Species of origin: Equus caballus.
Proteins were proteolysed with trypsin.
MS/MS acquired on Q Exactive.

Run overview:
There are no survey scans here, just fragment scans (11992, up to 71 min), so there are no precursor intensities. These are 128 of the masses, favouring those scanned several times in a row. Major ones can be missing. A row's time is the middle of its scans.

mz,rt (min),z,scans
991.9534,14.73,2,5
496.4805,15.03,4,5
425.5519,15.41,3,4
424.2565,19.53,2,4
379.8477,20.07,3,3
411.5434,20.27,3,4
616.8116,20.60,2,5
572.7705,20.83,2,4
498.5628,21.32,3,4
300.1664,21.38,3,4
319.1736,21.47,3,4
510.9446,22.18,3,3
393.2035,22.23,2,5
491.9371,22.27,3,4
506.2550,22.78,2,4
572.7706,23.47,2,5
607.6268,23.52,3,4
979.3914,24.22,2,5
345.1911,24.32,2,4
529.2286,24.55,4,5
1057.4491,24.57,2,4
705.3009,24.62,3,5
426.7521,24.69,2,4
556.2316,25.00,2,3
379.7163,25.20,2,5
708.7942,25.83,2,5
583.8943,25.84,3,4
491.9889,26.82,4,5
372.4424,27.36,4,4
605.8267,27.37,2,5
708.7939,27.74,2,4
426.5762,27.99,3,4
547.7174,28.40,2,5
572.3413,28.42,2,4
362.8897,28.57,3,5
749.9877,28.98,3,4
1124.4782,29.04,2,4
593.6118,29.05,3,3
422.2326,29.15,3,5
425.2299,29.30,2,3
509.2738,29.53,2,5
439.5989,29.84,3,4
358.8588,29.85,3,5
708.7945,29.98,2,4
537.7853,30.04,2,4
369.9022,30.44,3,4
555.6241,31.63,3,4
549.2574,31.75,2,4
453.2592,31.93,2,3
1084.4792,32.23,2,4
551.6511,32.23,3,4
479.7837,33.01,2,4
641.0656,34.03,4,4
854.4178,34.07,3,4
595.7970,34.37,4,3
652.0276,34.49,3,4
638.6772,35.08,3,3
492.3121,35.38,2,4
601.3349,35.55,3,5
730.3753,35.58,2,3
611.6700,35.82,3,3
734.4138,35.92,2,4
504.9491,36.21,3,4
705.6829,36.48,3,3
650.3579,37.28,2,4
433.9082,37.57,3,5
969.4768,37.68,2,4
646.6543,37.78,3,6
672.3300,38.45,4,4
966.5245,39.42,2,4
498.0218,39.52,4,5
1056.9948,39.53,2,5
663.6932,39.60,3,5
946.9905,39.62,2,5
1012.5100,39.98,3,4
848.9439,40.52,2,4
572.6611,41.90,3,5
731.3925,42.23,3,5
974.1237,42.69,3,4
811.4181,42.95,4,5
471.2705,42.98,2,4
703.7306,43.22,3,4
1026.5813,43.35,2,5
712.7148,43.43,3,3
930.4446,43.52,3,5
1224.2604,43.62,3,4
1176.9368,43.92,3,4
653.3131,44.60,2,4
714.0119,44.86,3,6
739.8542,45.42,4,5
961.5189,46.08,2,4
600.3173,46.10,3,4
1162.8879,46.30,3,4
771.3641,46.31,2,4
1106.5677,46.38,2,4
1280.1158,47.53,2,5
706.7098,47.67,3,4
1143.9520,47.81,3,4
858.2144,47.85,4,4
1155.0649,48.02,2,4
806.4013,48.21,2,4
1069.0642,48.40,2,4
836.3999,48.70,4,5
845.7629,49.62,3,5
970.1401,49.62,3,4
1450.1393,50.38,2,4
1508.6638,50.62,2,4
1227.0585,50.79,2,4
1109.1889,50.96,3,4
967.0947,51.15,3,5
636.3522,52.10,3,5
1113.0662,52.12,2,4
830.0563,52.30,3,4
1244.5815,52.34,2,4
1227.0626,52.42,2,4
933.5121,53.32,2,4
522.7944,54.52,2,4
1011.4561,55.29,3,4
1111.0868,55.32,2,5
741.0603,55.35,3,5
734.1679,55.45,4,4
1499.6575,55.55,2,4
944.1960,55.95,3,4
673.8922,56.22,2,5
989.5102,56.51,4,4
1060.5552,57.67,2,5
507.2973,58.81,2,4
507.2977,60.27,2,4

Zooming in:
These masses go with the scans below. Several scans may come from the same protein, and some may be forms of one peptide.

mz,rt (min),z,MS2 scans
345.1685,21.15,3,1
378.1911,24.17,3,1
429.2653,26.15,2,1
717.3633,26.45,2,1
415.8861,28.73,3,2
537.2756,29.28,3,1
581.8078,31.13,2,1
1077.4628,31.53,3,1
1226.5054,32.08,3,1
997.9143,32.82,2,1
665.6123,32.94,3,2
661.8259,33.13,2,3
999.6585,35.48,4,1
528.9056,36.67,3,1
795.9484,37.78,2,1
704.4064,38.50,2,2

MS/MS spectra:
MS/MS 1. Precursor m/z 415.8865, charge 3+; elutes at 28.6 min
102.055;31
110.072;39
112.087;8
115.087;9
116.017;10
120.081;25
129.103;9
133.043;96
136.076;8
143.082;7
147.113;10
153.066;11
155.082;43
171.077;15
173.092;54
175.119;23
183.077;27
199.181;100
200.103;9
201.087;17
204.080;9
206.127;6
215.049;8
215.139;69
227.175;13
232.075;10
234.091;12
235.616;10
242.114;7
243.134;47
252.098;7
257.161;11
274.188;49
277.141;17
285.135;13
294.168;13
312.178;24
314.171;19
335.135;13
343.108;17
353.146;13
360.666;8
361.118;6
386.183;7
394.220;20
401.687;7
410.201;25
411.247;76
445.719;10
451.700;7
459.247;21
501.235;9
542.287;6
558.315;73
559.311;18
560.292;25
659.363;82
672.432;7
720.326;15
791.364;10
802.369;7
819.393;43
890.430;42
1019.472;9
Call: LLEAC[+57.0215]TFHRV
Probability correct: 99%
Other contenders: none
From: Serotransferrin (TF, P27425)
Fragment ions: 199.181: a2, 133.043: imm C(cam), 659.363: y5, 411.247: y3, 558.315: y4, 215.139: LE-CO internal, 173.092: EA-CO internal, 274.188: y2, 243.134: LE internal, 819.393: y6, 890.430: y7, 110.072: imm H, 102.055: imm E, 183.077: EA-H2O internal, 120.081: imm F, 410.201: y6++, 394.220: y3-NH3, 314.171: LEA internal, 343.108: EAC[+57.0215]-H2O internal, 201.087: EA internal, 227.175: b2, 285.135: FH internal, 294.168: HR internal, 257.161: y2-NH3, 232.075: AC[+57.0215] internal, 445.719: y7++, 501.235: y8-H2O++, 204.080: AC[+57.0215]-CO internal, 1019.472: y8, 112.087: imm R-NH3, 401.687: y6-NH3++, 386.183: TFH internal, 802.369: y6-NH3, 361.118: EAC[+57.0215] internal, 542.287: TFHR internal, 206.127: y3++

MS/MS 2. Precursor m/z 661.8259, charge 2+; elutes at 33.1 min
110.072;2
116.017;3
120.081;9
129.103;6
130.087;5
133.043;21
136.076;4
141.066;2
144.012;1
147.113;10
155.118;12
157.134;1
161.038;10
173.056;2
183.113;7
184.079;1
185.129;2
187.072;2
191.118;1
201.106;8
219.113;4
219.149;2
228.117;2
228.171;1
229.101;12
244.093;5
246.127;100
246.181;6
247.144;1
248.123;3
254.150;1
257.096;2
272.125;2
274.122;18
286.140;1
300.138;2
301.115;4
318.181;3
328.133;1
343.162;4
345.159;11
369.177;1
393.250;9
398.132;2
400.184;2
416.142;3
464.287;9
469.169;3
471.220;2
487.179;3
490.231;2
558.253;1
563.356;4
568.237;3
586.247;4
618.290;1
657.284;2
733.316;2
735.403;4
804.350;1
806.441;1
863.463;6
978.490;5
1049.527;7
Call: C[+57.0215]LADGAGDVAFVK
Probability correct: 99%
Other contenders: none
From: Serotransferrin (TF, P27425)
Fragment ions: 246.127: a2, 133.043: a1, 274.122: b2, 345.159: b3, 147.113: y1, 120.081: imm F, 393.250: y3, 464.287: y4, 1049.527: y11, 246.181: y2, 129.103: y1-H2O, 863.463: y9, 130.087: y1-NH3, 244.093: ADG internal, 978.490: y10, 563.356: y5, 735.403: y7, 343.162: AGDV internal, 219.113: AF internal, 301.115: DGAG internal, 318.181: VAF internal, 219.149: FV-CO internal, 272.125: GDV internal, 187.072: AD internal, 173.056: DG internal, 185.129: LA internal, 157.134: LA-CO internal, 286.140: DVA internal, 191.118: AF-CO internal, 806.441: y8, 247.144: FV internal, 228.171: y2-H2O

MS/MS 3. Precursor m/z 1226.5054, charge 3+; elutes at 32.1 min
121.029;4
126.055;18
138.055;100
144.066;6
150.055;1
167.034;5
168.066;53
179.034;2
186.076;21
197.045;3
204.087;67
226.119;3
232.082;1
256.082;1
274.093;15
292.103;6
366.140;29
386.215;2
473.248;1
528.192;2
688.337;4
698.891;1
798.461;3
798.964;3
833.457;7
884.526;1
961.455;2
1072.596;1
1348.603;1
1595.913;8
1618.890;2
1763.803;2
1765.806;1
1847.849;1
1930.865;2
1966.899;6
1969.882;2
Call: NSTLC[+57.0215]NLC[+57.0215]IGSASGPGR plus an N-glycan of composition HexNAc4Hex5NeuAc1 (+1913.677 Da), site not determined
Probability correct: 90%
Other contenders: none
From: Serotransferrin (TF, P27425)
Fragment ions: 138.055: oxonium HexNAc fragment, 204.087: oxonium HexNAc, 168.066: oxonium HexNAc-2H2O, 366.140: oxonium HexHexNAc, 186.076: oxonium HexNAc-H2O, 274.093: oxonium NeuAc-H2O, 1966.899: Y1, 144.066: oxonium HexNAc fragment, 292.103: oxonium NeuAc, 688.337: y8, 961.455: y10, 1763.803: Y0, 386.215: y4, 528.192: oxonium Hex2HexNAc, 1348.603: y13, 473.248: y5

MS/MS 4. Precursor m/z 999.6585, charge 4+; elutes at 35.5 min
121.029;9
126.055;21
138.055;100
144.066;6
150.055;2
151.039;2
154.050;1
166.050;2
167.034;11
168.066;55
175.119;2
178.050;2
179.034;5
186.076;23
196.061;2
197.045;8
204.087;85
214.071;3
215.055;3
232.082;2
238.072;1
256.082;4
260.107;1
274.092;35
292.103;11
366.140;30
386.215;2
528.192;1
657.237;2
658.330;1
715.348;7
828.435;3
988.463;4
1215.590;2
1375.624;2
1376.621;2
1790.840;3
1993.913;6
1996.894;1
Call: NSTLC[+57.0215]NLC[+57.0215]IGSANGPGR plus an N-glycan of composition HexNAc4Hex5NeuAc2 (+2204.772 Da), site not determined
Probability correct: 90%
Other contenders: none
From: a variant or close relative of Serotransferrin (TF, P27425)
Fragment ions: 138.055: oxonium HexNAc fragment, 204.087: oxonium HexNAc, 168.066: oxonium HexNAc-2H2O, 274.092: oxonium NeuAc-H2O, 366.140: oxonium HexHexNAc, 186.076: oxonium HexNAc-H2O, 292.103: oxonium NeuAc, 715.348: y8, 1993.913: Y1, 144.066: oxonium HexNAc fragment, 988.463: y10, 828.435: y9, 1790.840: Y0, 386.215: y4, 1376.621: y13 iso1, 1375.624: y13, 1215.590: y12, 175.119: y1, 657.237: oxonium HexHexNAcNeuAc, 528.192: oxonium Hex2HexNAc, 658.330: y7

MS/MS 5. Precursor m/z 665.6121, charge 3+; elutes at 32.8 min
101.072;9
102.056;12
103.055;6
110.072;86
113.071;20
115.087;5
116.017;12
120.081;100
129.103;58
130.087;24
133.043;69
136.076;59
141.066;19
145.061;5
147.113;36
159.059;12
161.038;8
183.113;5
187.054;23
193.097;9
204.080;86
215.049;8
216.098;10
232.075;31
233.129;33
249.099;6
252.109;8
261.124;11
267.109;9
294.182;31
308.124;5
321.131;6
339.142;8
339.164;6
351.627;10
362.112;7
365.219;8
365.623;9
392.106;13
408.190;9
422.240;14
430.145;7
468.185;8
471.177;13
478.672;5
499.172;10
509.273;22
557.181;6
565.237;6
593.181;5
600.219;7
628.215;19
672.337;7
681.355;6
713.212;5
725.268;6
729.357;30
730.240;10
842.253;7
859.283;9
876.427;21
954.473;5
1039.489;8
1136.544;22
Call: C[+57.0215]AC[+57.0215]SNHEPYFGYSGAFK
Probability correct: 99%
Other contenders: none
From: Serotransferrin (TF, P27425)
Fragment ions: 120.081: imm F, 110.072: imm H, 204.080: a2, 133.043: a1, 136.076: imm Y, 129.103: y1-H2O, 147.113: y1, 233.129: PY-CO internal, 232.075: b2, 294.182: y2, 729.357: y7, 130.087: y1-NH3, 509.273: y5, 1136.544: y10, 876.427: y8, 422.240: y4, 392.106: b3, 102.056: imm E, 261.124: PY internal, 499.172: C[+57.0215]SNH internal, 216.098: SGA internal, 730.240: b6, 859.283: b7, 365.623: b6++, 267.109: HE internal, 408.190: PYF internal, 339.142: SNH internal, 365.219: y3, 1039.489: y9, 252.109: NH internal, 468.185: SNHE internal, 672.337: y6, 362.112: C[+57.0215]SN internal, 430.145: b7++, 842.253: b7-NH3, 249.099: HE-H2O internal, 321.131: SNH-H2O internal, 478.672: b8++, 713.212: b6-NH3, 145.061: SG internal, 593.181: b5, 183.113: y3++, 308.124: GYS internal

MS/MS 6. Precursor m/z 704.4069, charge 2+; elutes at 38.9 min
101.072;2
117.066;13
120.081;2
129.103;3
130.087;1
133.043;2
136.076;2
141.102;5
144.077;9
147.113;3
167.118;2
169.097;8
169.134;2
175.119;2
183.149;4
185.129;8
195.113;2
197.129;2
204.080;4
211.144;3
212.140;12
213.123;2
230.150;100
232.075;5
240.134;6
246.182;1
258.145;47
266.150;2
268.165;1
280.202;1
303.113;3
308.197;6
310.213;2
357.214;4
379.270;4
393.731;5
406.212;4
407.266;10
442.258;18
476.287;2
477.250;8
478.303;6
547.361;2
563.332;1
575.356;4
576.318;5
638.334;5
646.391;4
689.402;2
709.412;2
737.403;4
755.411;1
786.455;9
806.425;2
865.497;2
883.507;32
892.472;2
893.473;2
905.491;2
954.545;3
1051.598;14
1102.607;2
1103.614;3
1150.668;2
Call: [+57.0215]-SIVPAPPLVAC[+57.0215]VK
Probability correct: 70%
Other contenders: none
From: Serotransferrin (TF, P27425), if the peptide is right
Fragment ions: 230.150: a2, 258.145: b2, 883.507: y8, 442.258: y8++, 1051.598: y10, 117.066: a1, 407.266: PPLV internal, 786.455: y7, 169.097: PA internal, 477.250: y4, 308.197: PPL internal, 240.134: b2-H2O, 478.303: PPLVA internal, 232.075: AC[+57.0215] internal, 141.102: PA-CO internal, 638.334: PPLVAC[+57.0215] internal, 393.731: y7++, 576.318: y5, 357.214: b3, 183.149: PL-CO internal, 575.356: PAPPLV internal, 204.080: AC[+57.0215]-CO internal, 406.212: y3, 129.103: y1-H2O, 211.144: PL internal, 147.113: y1, 954.545: y9, 476.287: PAPPL internal, 197.129: VP internal, 133.043: imm C(cam), 167.118: PP-CO internal, 266.150: PAP internal, 195.113: PP internal, 689.402: y6, 1150.668: y11, 169.134: VP-CO internal, 310.213: IVP internal, 268.165: VPA internal, 130.087: y1-NH3, 246.182: y2

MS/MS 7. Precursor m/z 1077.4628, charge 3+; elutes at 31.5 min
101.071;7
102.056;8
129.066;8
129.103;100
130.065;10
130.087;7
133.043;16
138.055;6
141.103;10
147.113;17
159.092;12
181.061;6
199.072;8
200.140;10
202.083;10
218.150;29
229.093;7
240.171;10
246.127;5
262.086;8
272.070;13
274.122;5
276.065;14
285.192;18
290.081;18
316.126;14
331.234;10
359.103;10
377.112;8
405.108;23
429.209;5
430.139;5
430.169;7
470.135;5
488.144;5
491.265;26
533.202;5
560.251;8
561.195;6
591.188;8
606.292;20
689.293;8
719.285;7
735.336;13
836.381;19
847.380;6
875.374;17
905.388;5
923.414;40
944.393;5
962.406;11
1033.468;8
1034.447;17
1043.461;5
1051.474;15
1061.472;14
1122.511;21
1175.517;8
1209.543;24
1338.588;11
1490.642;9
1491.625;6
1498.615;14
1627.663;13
Call: [+57.0215]-VKC[+57.0215]DEWSVNSGGNIEC[+57.0215]ESAQSTEDC[+57.0215]IAK
Probability correct: 65%
Other contenders: VK[+57.0215]C[+57.0215]DEWSVNSGGNIEC[+57.0215]ESAQSTEDC[+57.0215]IAK - 5%
From: Serotransferrin (TF, P27425), if the peptide is right
Fragment ions (top candidate): 129.103: a1, 923.414: y8, 218.150: y2, 491.265: y4, 1209.543: y11, 405.108: C[+57.0215]DE internal, 1122.511: y10, 606.292: y5, 836.381: y7, 285.192: b2, 290.081: EC[+57.0215] internal, 1034.447: y9-NH3, 875.374: b6, 147.113: y1, 133.043: imm C(cam), 1051.474: y9, 316.126: NSGG internal, 1498.615: y13, 1061.472: b8, 276.065: C[+57.0215]D internal, 1627.663: y14, 735.336: y6, 272.070: EC[+57.0215]-H2O internal, 159.092: imm W, 1338.588: y12, 962.406: b7, 202.083: NS internal, 359.103: C[+57.0215]ES-H2O internal, 200.140: y2-H2O, 331.234: y3, 1490.642: b13, 689.293: b5, 1175.517: b9, 377.112: C[+57.0215]ES internal, 591.188: C[+57.0215]DEW internal, 262.086: EC[+57.0215]-CO internal, 1033.468: y9-H2O, 102.056: imm E, 560.251: b4, 130.087: y1-NH3, 101.071: imm Q, 229.093: GGN internal, 847.380: a6, 944.393: b7-H2O, 533.202: KC[+57.0215]DE internal, 1043.461: b8-H2O, 274.122: WS internal

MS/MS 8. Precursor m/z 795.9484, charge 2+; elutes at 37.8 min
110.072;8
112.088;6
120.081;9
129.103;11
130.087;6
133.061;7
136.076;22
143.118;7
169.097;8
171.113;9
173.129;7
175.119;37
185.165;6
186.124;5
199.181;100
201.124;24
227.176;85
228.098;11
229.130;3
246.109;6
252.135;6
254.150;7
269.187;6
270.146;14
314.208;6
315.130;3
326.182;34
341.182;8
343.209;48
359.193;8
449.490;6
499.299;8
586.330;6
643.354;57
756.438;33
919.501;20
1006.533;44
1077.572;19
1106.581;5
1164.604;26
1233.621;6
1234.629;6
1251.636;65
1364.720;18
Call: LLISSASYLGSGVPAR
Probability correct: 75%
Other contenders: none
Fragment ions: 199.181: a2, 227.176: b2, 1251.636: y13, 643.354: y7, 343.209: y3, 1006.533: y10, 175.119: y1, 326.182: y3-NH3, 756.438: y8, 1164.604: y12, 201.124: IS internal, 136.076: imm Y, 919.501: y9, 1077.572: y11, 1364.720: y14, 228.098: SSA-H2O internal, 171.113: LG internal, 341.182: SGVP internal, 499.299: y5, 359.193: ISSA internal, 169.097: PA internal, 143.118: LG-CO internal, 173.129: IS-CO internal, 254.150: GVP internal, 1234.629: y13-H2O iso1, 1233.621: y13-H2O, 314.208: LIS internal, 586.330: y6, 246.109: SSA internal, 112.088: imm R-NH3, 229.130: y2-NH3

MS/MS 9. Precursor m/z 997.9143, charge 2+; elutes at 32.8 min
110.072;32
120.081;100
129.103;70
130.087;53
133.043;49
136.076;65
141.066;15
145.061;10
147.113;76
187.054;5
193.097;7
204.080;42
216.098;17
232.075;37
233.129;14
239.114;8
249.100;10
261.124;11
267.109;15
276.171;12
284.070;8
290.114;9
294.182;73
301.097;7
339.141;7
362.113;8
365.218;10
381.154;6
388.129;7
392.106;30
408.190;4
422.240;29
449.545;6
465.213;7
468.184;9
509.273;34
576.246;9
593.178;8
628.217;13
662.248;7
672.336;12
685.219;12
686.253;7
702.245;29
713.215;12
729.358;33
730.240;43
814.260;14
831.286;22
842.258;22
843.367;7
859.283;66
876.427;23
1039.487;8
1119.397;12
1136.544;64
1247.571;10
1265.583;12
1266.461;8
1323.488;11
The same neutral mass as scan 5, at another charge and at about the same time. Shared peaks include that scan's y3, y4, y5, y6, y7, y8, y9 and y10.
Call: C[+57.0215]AC[+57.0215]SNHEPYFGYSGAFK
Probability correct: 99%
Other contenders: none
From: Serotransferrin (TF, P27425)
Fragment ions: 120.081: imm F, 147.113: y1, 294.182: y2, 129.103: y1-H2O, 859.283: b7, 136.076: imm Y, 1136.544: y10, 130.087: y1-NH3, 133.043: a1, 730.240: b6, 204.080: a2, 232.075: b2, 509.273: y5, 729.358: y7, 110.072: imm H, 392.106: b3, 702.245: a6, 422.240: y4, 876.427: y8, 831.286: a7, 842.258: b7-NH3, 216.098: SGA internal, 267.109: HE internal, 233.129: PY-CO internal, 713.215: b6-NH3, 672.336: y6, 1119.397: b9, 276.171: y2-H2O, 1265.583: y11, 1323.488: b11, 261.124: PY internal, 365.218: y3, 145.061: SG internal, 1247.571: y11-H2O, 249.100: HE-H2O internal, 468.184: SNHE internal, 362.113: C[+57.0215]SN internal, 239.114: HE-CO internal, 1266.461: b10, 593.178: b5, 1039.487: y9, 339.141: SNH internal, 662.248: b11++, 465.213: PYFG internal, 381.154: NHE internal, 408.190: PYF internal

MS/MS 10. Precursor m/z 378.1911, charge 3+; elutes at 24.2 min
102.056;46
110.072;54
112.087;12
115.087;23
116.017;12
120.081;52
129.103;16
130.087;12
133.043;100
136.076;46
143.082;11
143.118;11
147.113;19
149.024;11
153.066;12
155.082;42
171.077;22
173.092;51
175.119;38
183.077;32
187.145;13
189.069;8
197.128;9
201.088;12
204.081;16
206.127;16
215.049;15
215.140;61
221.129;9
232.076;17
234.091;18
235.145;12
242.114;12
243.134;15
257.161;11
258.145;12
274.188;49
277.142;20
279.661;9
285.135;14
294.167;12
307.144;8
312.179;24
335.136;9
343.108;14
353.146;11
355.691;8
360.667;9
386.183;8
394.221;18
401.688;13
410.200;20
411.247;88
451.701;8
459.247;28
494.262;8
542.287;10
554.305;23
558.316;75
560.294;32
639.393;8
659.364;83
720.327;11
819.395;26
Against scan 1, the neutral mass is about 113.09 Da lighter. Shared peaks include scan 1's y2, y3, y3++, y4, y5, y6 and y6++.
Call: LEAC[+57.0215]TFHRV
Probability correct: 99%
Other contenders: none
From: Serotransferrin (TF, P27425)
Fragment ions: 133.043: imm C(cam), 411.247: y3, 659.364: y5, 558.316: y4, 215.140: a2, 110.072: imm H, 120.081: imm F, 274.188: y2, 102.056: imm E, 819.395: y6, 410.200: y6++, 394.221: y3-NH3, 206.127: y3++, 243.134: b2, 401.688: y6-NH3++, 112.087: imm R-NH3, 257.161: y2-NH3, 542.287: TFHR internal, 279.661: y4++, 386.183: TFH internal

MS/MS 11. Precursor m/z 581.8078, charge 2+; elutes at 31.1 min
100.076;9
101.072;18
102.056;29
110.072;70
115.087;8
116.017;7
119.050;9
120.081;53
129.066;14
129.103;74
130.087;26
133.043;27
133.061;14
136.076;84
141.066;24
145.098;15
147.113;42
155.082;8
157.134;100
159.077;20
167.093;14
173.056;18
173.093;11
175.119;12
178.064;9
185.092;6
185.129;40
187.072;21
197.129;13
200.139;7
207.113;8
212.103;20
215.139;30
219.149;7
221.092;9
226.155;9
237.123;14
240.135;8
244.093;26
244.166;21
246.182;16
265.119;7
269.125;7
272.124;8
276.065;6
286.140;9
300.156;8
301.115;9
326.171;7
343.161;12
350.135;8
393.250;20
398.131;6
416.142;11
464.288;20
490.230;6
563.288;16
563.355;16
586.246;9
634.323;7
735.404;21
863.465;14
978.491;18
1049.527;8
Compared with scan 2, this peptide measures about 160.04 Da lighter. The peaks in common include that scan's y2, y3, y4, y5, y7, y9, y10 and y11. Shifted by that mass: that scan's b3 to 185.129 (b2 here).
Call: LADGAGDVAFVK
Probability correct: 99%
Other contenders: none
From: Serotransferrin (TF, P27425)
Fragment ions: 157.134: a2, 129.103: y1-H2O, 120.081: imm F, 147.113: y1, 185.129: b2, 130.087: y1-NH3, 244.093: ADG internal, 735.404: y7, 393.250: y3, 464.288: y4, 978.491: y10, 563.355: y5, 246.182: y2, 863.465: y9, 343.161: AGDV internal, 286.140: DVA internal, 301.115: DGAG internal, 272.124: GDV internal, 1049.527: y11, 300.156: b3

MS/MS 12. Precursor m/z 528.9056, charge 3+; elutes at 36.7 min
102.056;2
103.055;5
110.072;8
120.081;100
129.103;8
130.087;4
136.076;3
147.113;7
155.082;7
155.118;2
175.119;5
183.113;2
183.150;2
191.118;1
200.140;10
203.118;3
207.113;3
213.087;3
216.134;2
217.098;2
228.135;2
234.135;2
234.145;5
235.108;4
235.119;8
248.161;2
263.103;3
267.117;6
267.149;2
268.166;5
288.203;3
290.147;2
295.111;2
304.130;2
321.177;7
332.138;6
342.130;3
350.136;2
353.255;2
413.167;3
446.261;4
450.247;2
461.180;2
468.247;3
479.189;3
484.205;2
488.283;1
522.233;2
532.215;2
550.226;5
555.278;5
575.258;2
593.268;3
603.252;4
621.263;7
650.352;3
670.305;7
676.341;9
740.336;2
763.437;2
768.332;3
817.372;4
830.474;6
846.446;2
Call: HPDEAAFFDSFSSK
Probability correct: 99%
Other contenders: none
From: Fibrinogen alpha chain (FGA, A0A3Q2HTG2)
Fragment ions: 120.081: imm F, 235.119: b2, 110.072: imm H, 129.103: y1-H2O, 321.177: y3, 670.305: y6, 621.263: b6, 147.113: y1, 332.138: b3-H2O, 555.278: y5, 234.145: y2, 550.226: b5, 603.252: b6-H2O, 130.087: y1-NH3, 817.372: y7, 235.108: SF internal, 413.167: PDEA internal, 207.113: SF-CO internal, 593.268: a6, 768.332: b7, 342.130: PDE internal, 263.103: FD internal, 479.189: b4, 213.087: PD internal, 468.247: y4, 102.056: imm E, 532.215: b5-H2O, 216.134: y2-H2O, 461.180: b4-H2O, 217.098: SF-H2O internal, 350.136: FDS internal, 484.205: PDEAA internal, 740.336: a7, 522.233: a5

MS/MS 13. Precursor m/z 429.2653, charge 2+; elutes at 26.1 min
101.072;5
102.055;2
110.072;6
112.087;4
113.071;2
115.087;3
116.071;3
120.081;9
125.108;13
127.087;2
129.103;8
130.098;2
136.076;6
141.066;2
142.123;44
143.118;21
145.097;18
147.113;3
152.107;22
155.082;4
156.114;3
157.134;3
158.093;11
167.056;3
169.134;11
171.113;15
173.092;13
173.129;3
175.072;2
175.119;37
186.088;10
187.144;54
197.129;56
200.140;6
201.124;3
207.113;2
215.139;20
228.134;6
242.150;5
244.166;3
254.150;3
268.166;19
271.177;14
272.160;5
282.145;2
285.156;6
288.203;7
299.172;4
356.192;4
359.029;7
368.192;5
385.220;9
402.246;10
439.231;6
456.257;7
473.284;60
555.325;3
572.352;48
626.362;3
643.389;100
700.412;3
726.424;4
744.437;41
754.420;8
Call: LTAVANLR
Probability correct: 99%
Other contenders: none
From: Serotransferrin (TF, P27425)
Fragment ions: 643.389: y6, 473.284: y4, 197.129: b2-H2O, 187.144: a2, 572.352: y5, 744.437: y7, 175.119: y1, 143.118: AV-CO internal, 215.139: b2, 268.166: b3-H2O, 145.097: TA-CO internal, 171.113: AV internal, 271.177: y2-NH3, 173.092: TA internal, 158.093: y1-NH3, 402.246: y3, 186.088: AN internal, 385.220: y3-NH3, 456.257: y4-NH3, 288.203: y2, 285.156: VAN internal, 228.134: NL internal, 200.140: NL-CO internal, 242.150: AVA internal, 272.160: TAV internal, 299.172: ANL internal, 726.424: y7-H2O, 356.192: AVAN internal, 112.087: imm R-NH3, 155.082: TA-H2O internal, 555.325: y5-NH3, 254.150: TAV-H2O internal, 626.362: y6-NH3

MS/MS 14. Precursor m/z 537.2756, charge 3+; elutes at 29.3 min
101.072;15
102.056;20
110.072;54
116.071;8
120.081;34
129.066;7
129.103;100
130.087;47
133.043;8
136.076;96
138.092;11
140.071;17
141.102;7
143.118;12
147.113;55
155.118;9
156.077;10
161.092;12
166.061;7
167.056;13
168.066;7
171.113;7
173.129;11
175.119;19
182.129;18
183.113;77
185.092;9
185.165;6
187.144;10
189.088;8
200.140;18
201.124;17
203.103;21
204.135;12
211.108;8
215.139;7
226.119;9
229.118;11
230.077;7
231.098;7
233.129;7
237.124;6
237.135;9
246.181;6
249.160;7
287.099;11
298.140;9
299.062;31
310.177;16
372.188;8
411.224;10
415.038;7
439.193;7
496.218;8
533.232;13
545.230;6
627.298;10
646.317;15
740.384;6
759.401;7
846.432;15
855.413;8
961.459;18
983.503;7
Call: QVGGDGIKDITDTYK
Probability correct: 99%
Other contenders: none
From: Coagulation factor XIII A chain (F13A1, F6UZI2)
Fragment ions: 129.103: y1-H2O, 136.076: imm Y, 147.113: y1, 130.087: y1-NH3, 200.140: a2, 310.177: y2, 101.072: a1, 287.099: GGDG internal, 411.224: y3, 855.413: y7, 211.108: b2-NH3, 496.218: b6-H2O, 230.077: GGD internal, 439.193: b5-H2O, 740.384: y6
Probable co-eluting peptide: IDSLLENDR/2 at m/z 537.78, with 175.119: y1, 229.118: b2, 533.232: y4, 646.317: y5, 759.401: y6, 846.432: y7, 961.459: y8

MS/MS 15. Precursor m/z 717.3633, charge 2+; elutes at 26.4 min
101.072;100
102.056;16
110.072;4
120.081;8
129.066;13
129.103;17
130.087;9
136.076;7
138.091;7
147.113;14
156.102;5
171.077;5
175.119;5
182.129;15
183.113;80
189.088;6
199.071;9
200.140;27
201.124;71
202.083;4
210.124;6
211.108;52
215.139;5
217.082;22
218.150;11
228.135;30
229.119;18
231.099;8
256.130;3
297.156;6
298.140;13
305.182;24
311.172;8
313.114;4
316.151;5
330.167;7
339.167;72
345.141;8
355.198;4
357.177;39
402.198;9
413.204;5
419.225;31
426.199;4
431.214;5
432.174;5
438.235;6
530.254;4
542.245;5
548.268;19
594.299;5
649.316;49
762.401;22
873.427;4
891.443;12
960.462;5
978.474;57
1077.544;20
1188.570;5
Call: EVQVSEITENSAK
Probability correct: 99%
Other contenders: none
From: Collagen alpha-3(VI) chain (COL6A3, A0A5F5PTP6)
Fragment ions: 101.072: imm Q, 339.167: b3-H2O, 201.124: a2, 978.474: y9, 211.108: b2-H2O, 649.316: y6, 357.177: b3, 419.225: y4, 228.135: VQ internal, 200.140: y2-H2O, 305.182: y3, 217.082: SE internal, 762.401: y7, 1077.544: y10, 548.268: y5, 229.119: b2, 129.103: y1-H2O, 102.056: a1, 147.113: y1, 298.140: VSE-H2O internal, 891.443: y8, 218.150: y2, 130.087: y1-NH3, 402.198: y4-NH3, 199.071: SE-H2O internal, 231.099: TE internal, 345.141: TEN internal, 330.167: SEI internal, 189.088: SE-CO internal, 438.235: b4-H2O, 215.139: IT internal, 1188.570: y11-NH3, 431.214: SEIT internal, 316.151: VSE internal, 432.174: TENS internal, 960.462: y9-H2O, 594.299: y11-H2O++, 202.083: NS internal, 530.254: y5-H2O, 873.427: y8-H2O

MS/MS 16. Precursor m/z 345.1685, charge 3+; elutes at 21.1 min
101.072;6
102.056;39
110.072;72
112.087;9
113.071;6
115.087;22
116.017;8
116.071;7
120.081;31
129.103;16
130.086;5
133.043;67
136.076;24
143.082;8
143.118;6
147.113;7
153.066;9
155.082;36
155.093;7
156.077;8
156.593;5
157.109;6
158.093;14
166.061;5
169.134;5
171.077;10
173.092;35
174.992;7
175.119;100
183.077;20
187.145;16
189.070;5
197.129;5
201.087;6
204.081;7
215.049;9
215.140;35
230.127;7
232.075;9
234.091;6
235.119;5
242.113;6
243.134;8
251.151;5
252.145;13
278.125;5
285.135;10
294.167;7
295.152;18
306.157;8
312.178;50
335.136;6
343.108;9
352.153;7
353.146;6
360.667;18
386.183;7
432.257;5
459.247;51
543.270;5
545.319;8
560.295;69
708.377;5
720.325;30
Relative to scan 10, this peptide measures about 99.07 Da lighter. The peaks in common include scan 10's b2. Moved by the same mass, divided by the ion's charge: scan 10's y2 to 175.119 (y1 here), y3 to 312.178 (y2 here), y3++ to 156.593 (y2++ here), y4 to 459.247 (y3 here), y4++ to 230.127 (y3++ here).
Call: LEAC[+57.0215]TFHR
Probability correct: 99%
Other contenders: none
From: Serotransferrin (TF, P27425)
Fragment ions: 175.119: y1, 110.072: imm H, 560.295: y4, 133.043: imm C(cam), 459.247: y3, 312.178: y2, 102.056: imm E, 173.092: EA-CO internal, 215.140: a2, 120.081: imm F, 720.325: y5, 183.077: EA-H2O internal, 360.667: y5++, 295.152: y2-NH3, 158.093: y1-NH3, 285.135: FH internal, 232.075: AC[+57.0215] internal, 112.087: imm R-NH3, 243.134: b2, 204.081: AC[+57.0215]-CO internal, 352.153: y5-NH3++, 294.167: y2-H2O, 386.183: TFH internal, 230.127: y3++, 157.109: y1-H2O, 201.087: EA internal, 543.270: y4-NH3, 156.593: y2++

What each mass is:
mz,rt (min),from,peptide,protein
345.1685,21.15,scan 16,LEAC[+57.0215]TFHR,TF
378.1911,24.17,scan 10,LEAC[+57.0215]TFHRV,TF
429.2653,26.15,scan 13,LTAVANLR,TF
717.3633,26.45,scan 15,EVQVSEITENSAK,COL6A3
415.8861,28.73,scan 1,LLEAC[+57.0215]TFHRV,TF
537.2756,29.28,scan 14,QVGGDGIKDITDTYK,F13A1
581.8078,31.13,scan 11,LADGAGDVAFVK,TF
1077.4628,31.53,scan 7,[+57.0215]-VKC[+57.0215]DEWSVNSGGNIEC[+57.0215]ESAQSTEDC[+57.0215]IAK (uncertain),"TF, if the peptide is right"
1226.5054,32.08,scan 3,"NSTLC[+57.0215]NLC[+57.0215]IGSASGPGR, carrying an N-glycan of composition HexNAc4Hex5NeuAc1 (+1913.677 Da) at an undetermined site",TF
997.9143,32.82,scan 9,C[+57.0215]AC[+57.0215]SNHEPYFGYSGAFK,TF
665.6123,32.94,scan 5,C[+57.0215]AC[+57.0215]SNHEPYFGYSGAFK,TF
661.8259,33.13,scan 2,C[+57.0215]LADGAGDVAFVK,TF
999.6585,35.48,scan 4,NSTLC[+57.0215]NLC[+57.0215]IGSANGPGR with an N-glycan of composition HexNAc4Hex5NeuAc2 (+2204.772 Da) (unlocalised),a variant or close relative of TF
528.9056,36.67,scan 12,HPDEAAFFDSFSSK,FGA
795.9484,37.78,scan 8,LLISSASYLGSGVPAR (uncertain),-
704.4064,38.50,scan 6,[+57.0215]-SIVPAPPLVAC[+57.0215]VK (uncertain),"TF, if the peptide is right"

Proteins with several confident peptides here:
- Scans 1, 2, 3, 4, 5, 9, 10, 11, 13 and 16: 9 peptides of Serotransferrin (TF, P27425) or of its close relatives. Scans 6 and 7 may belong here too.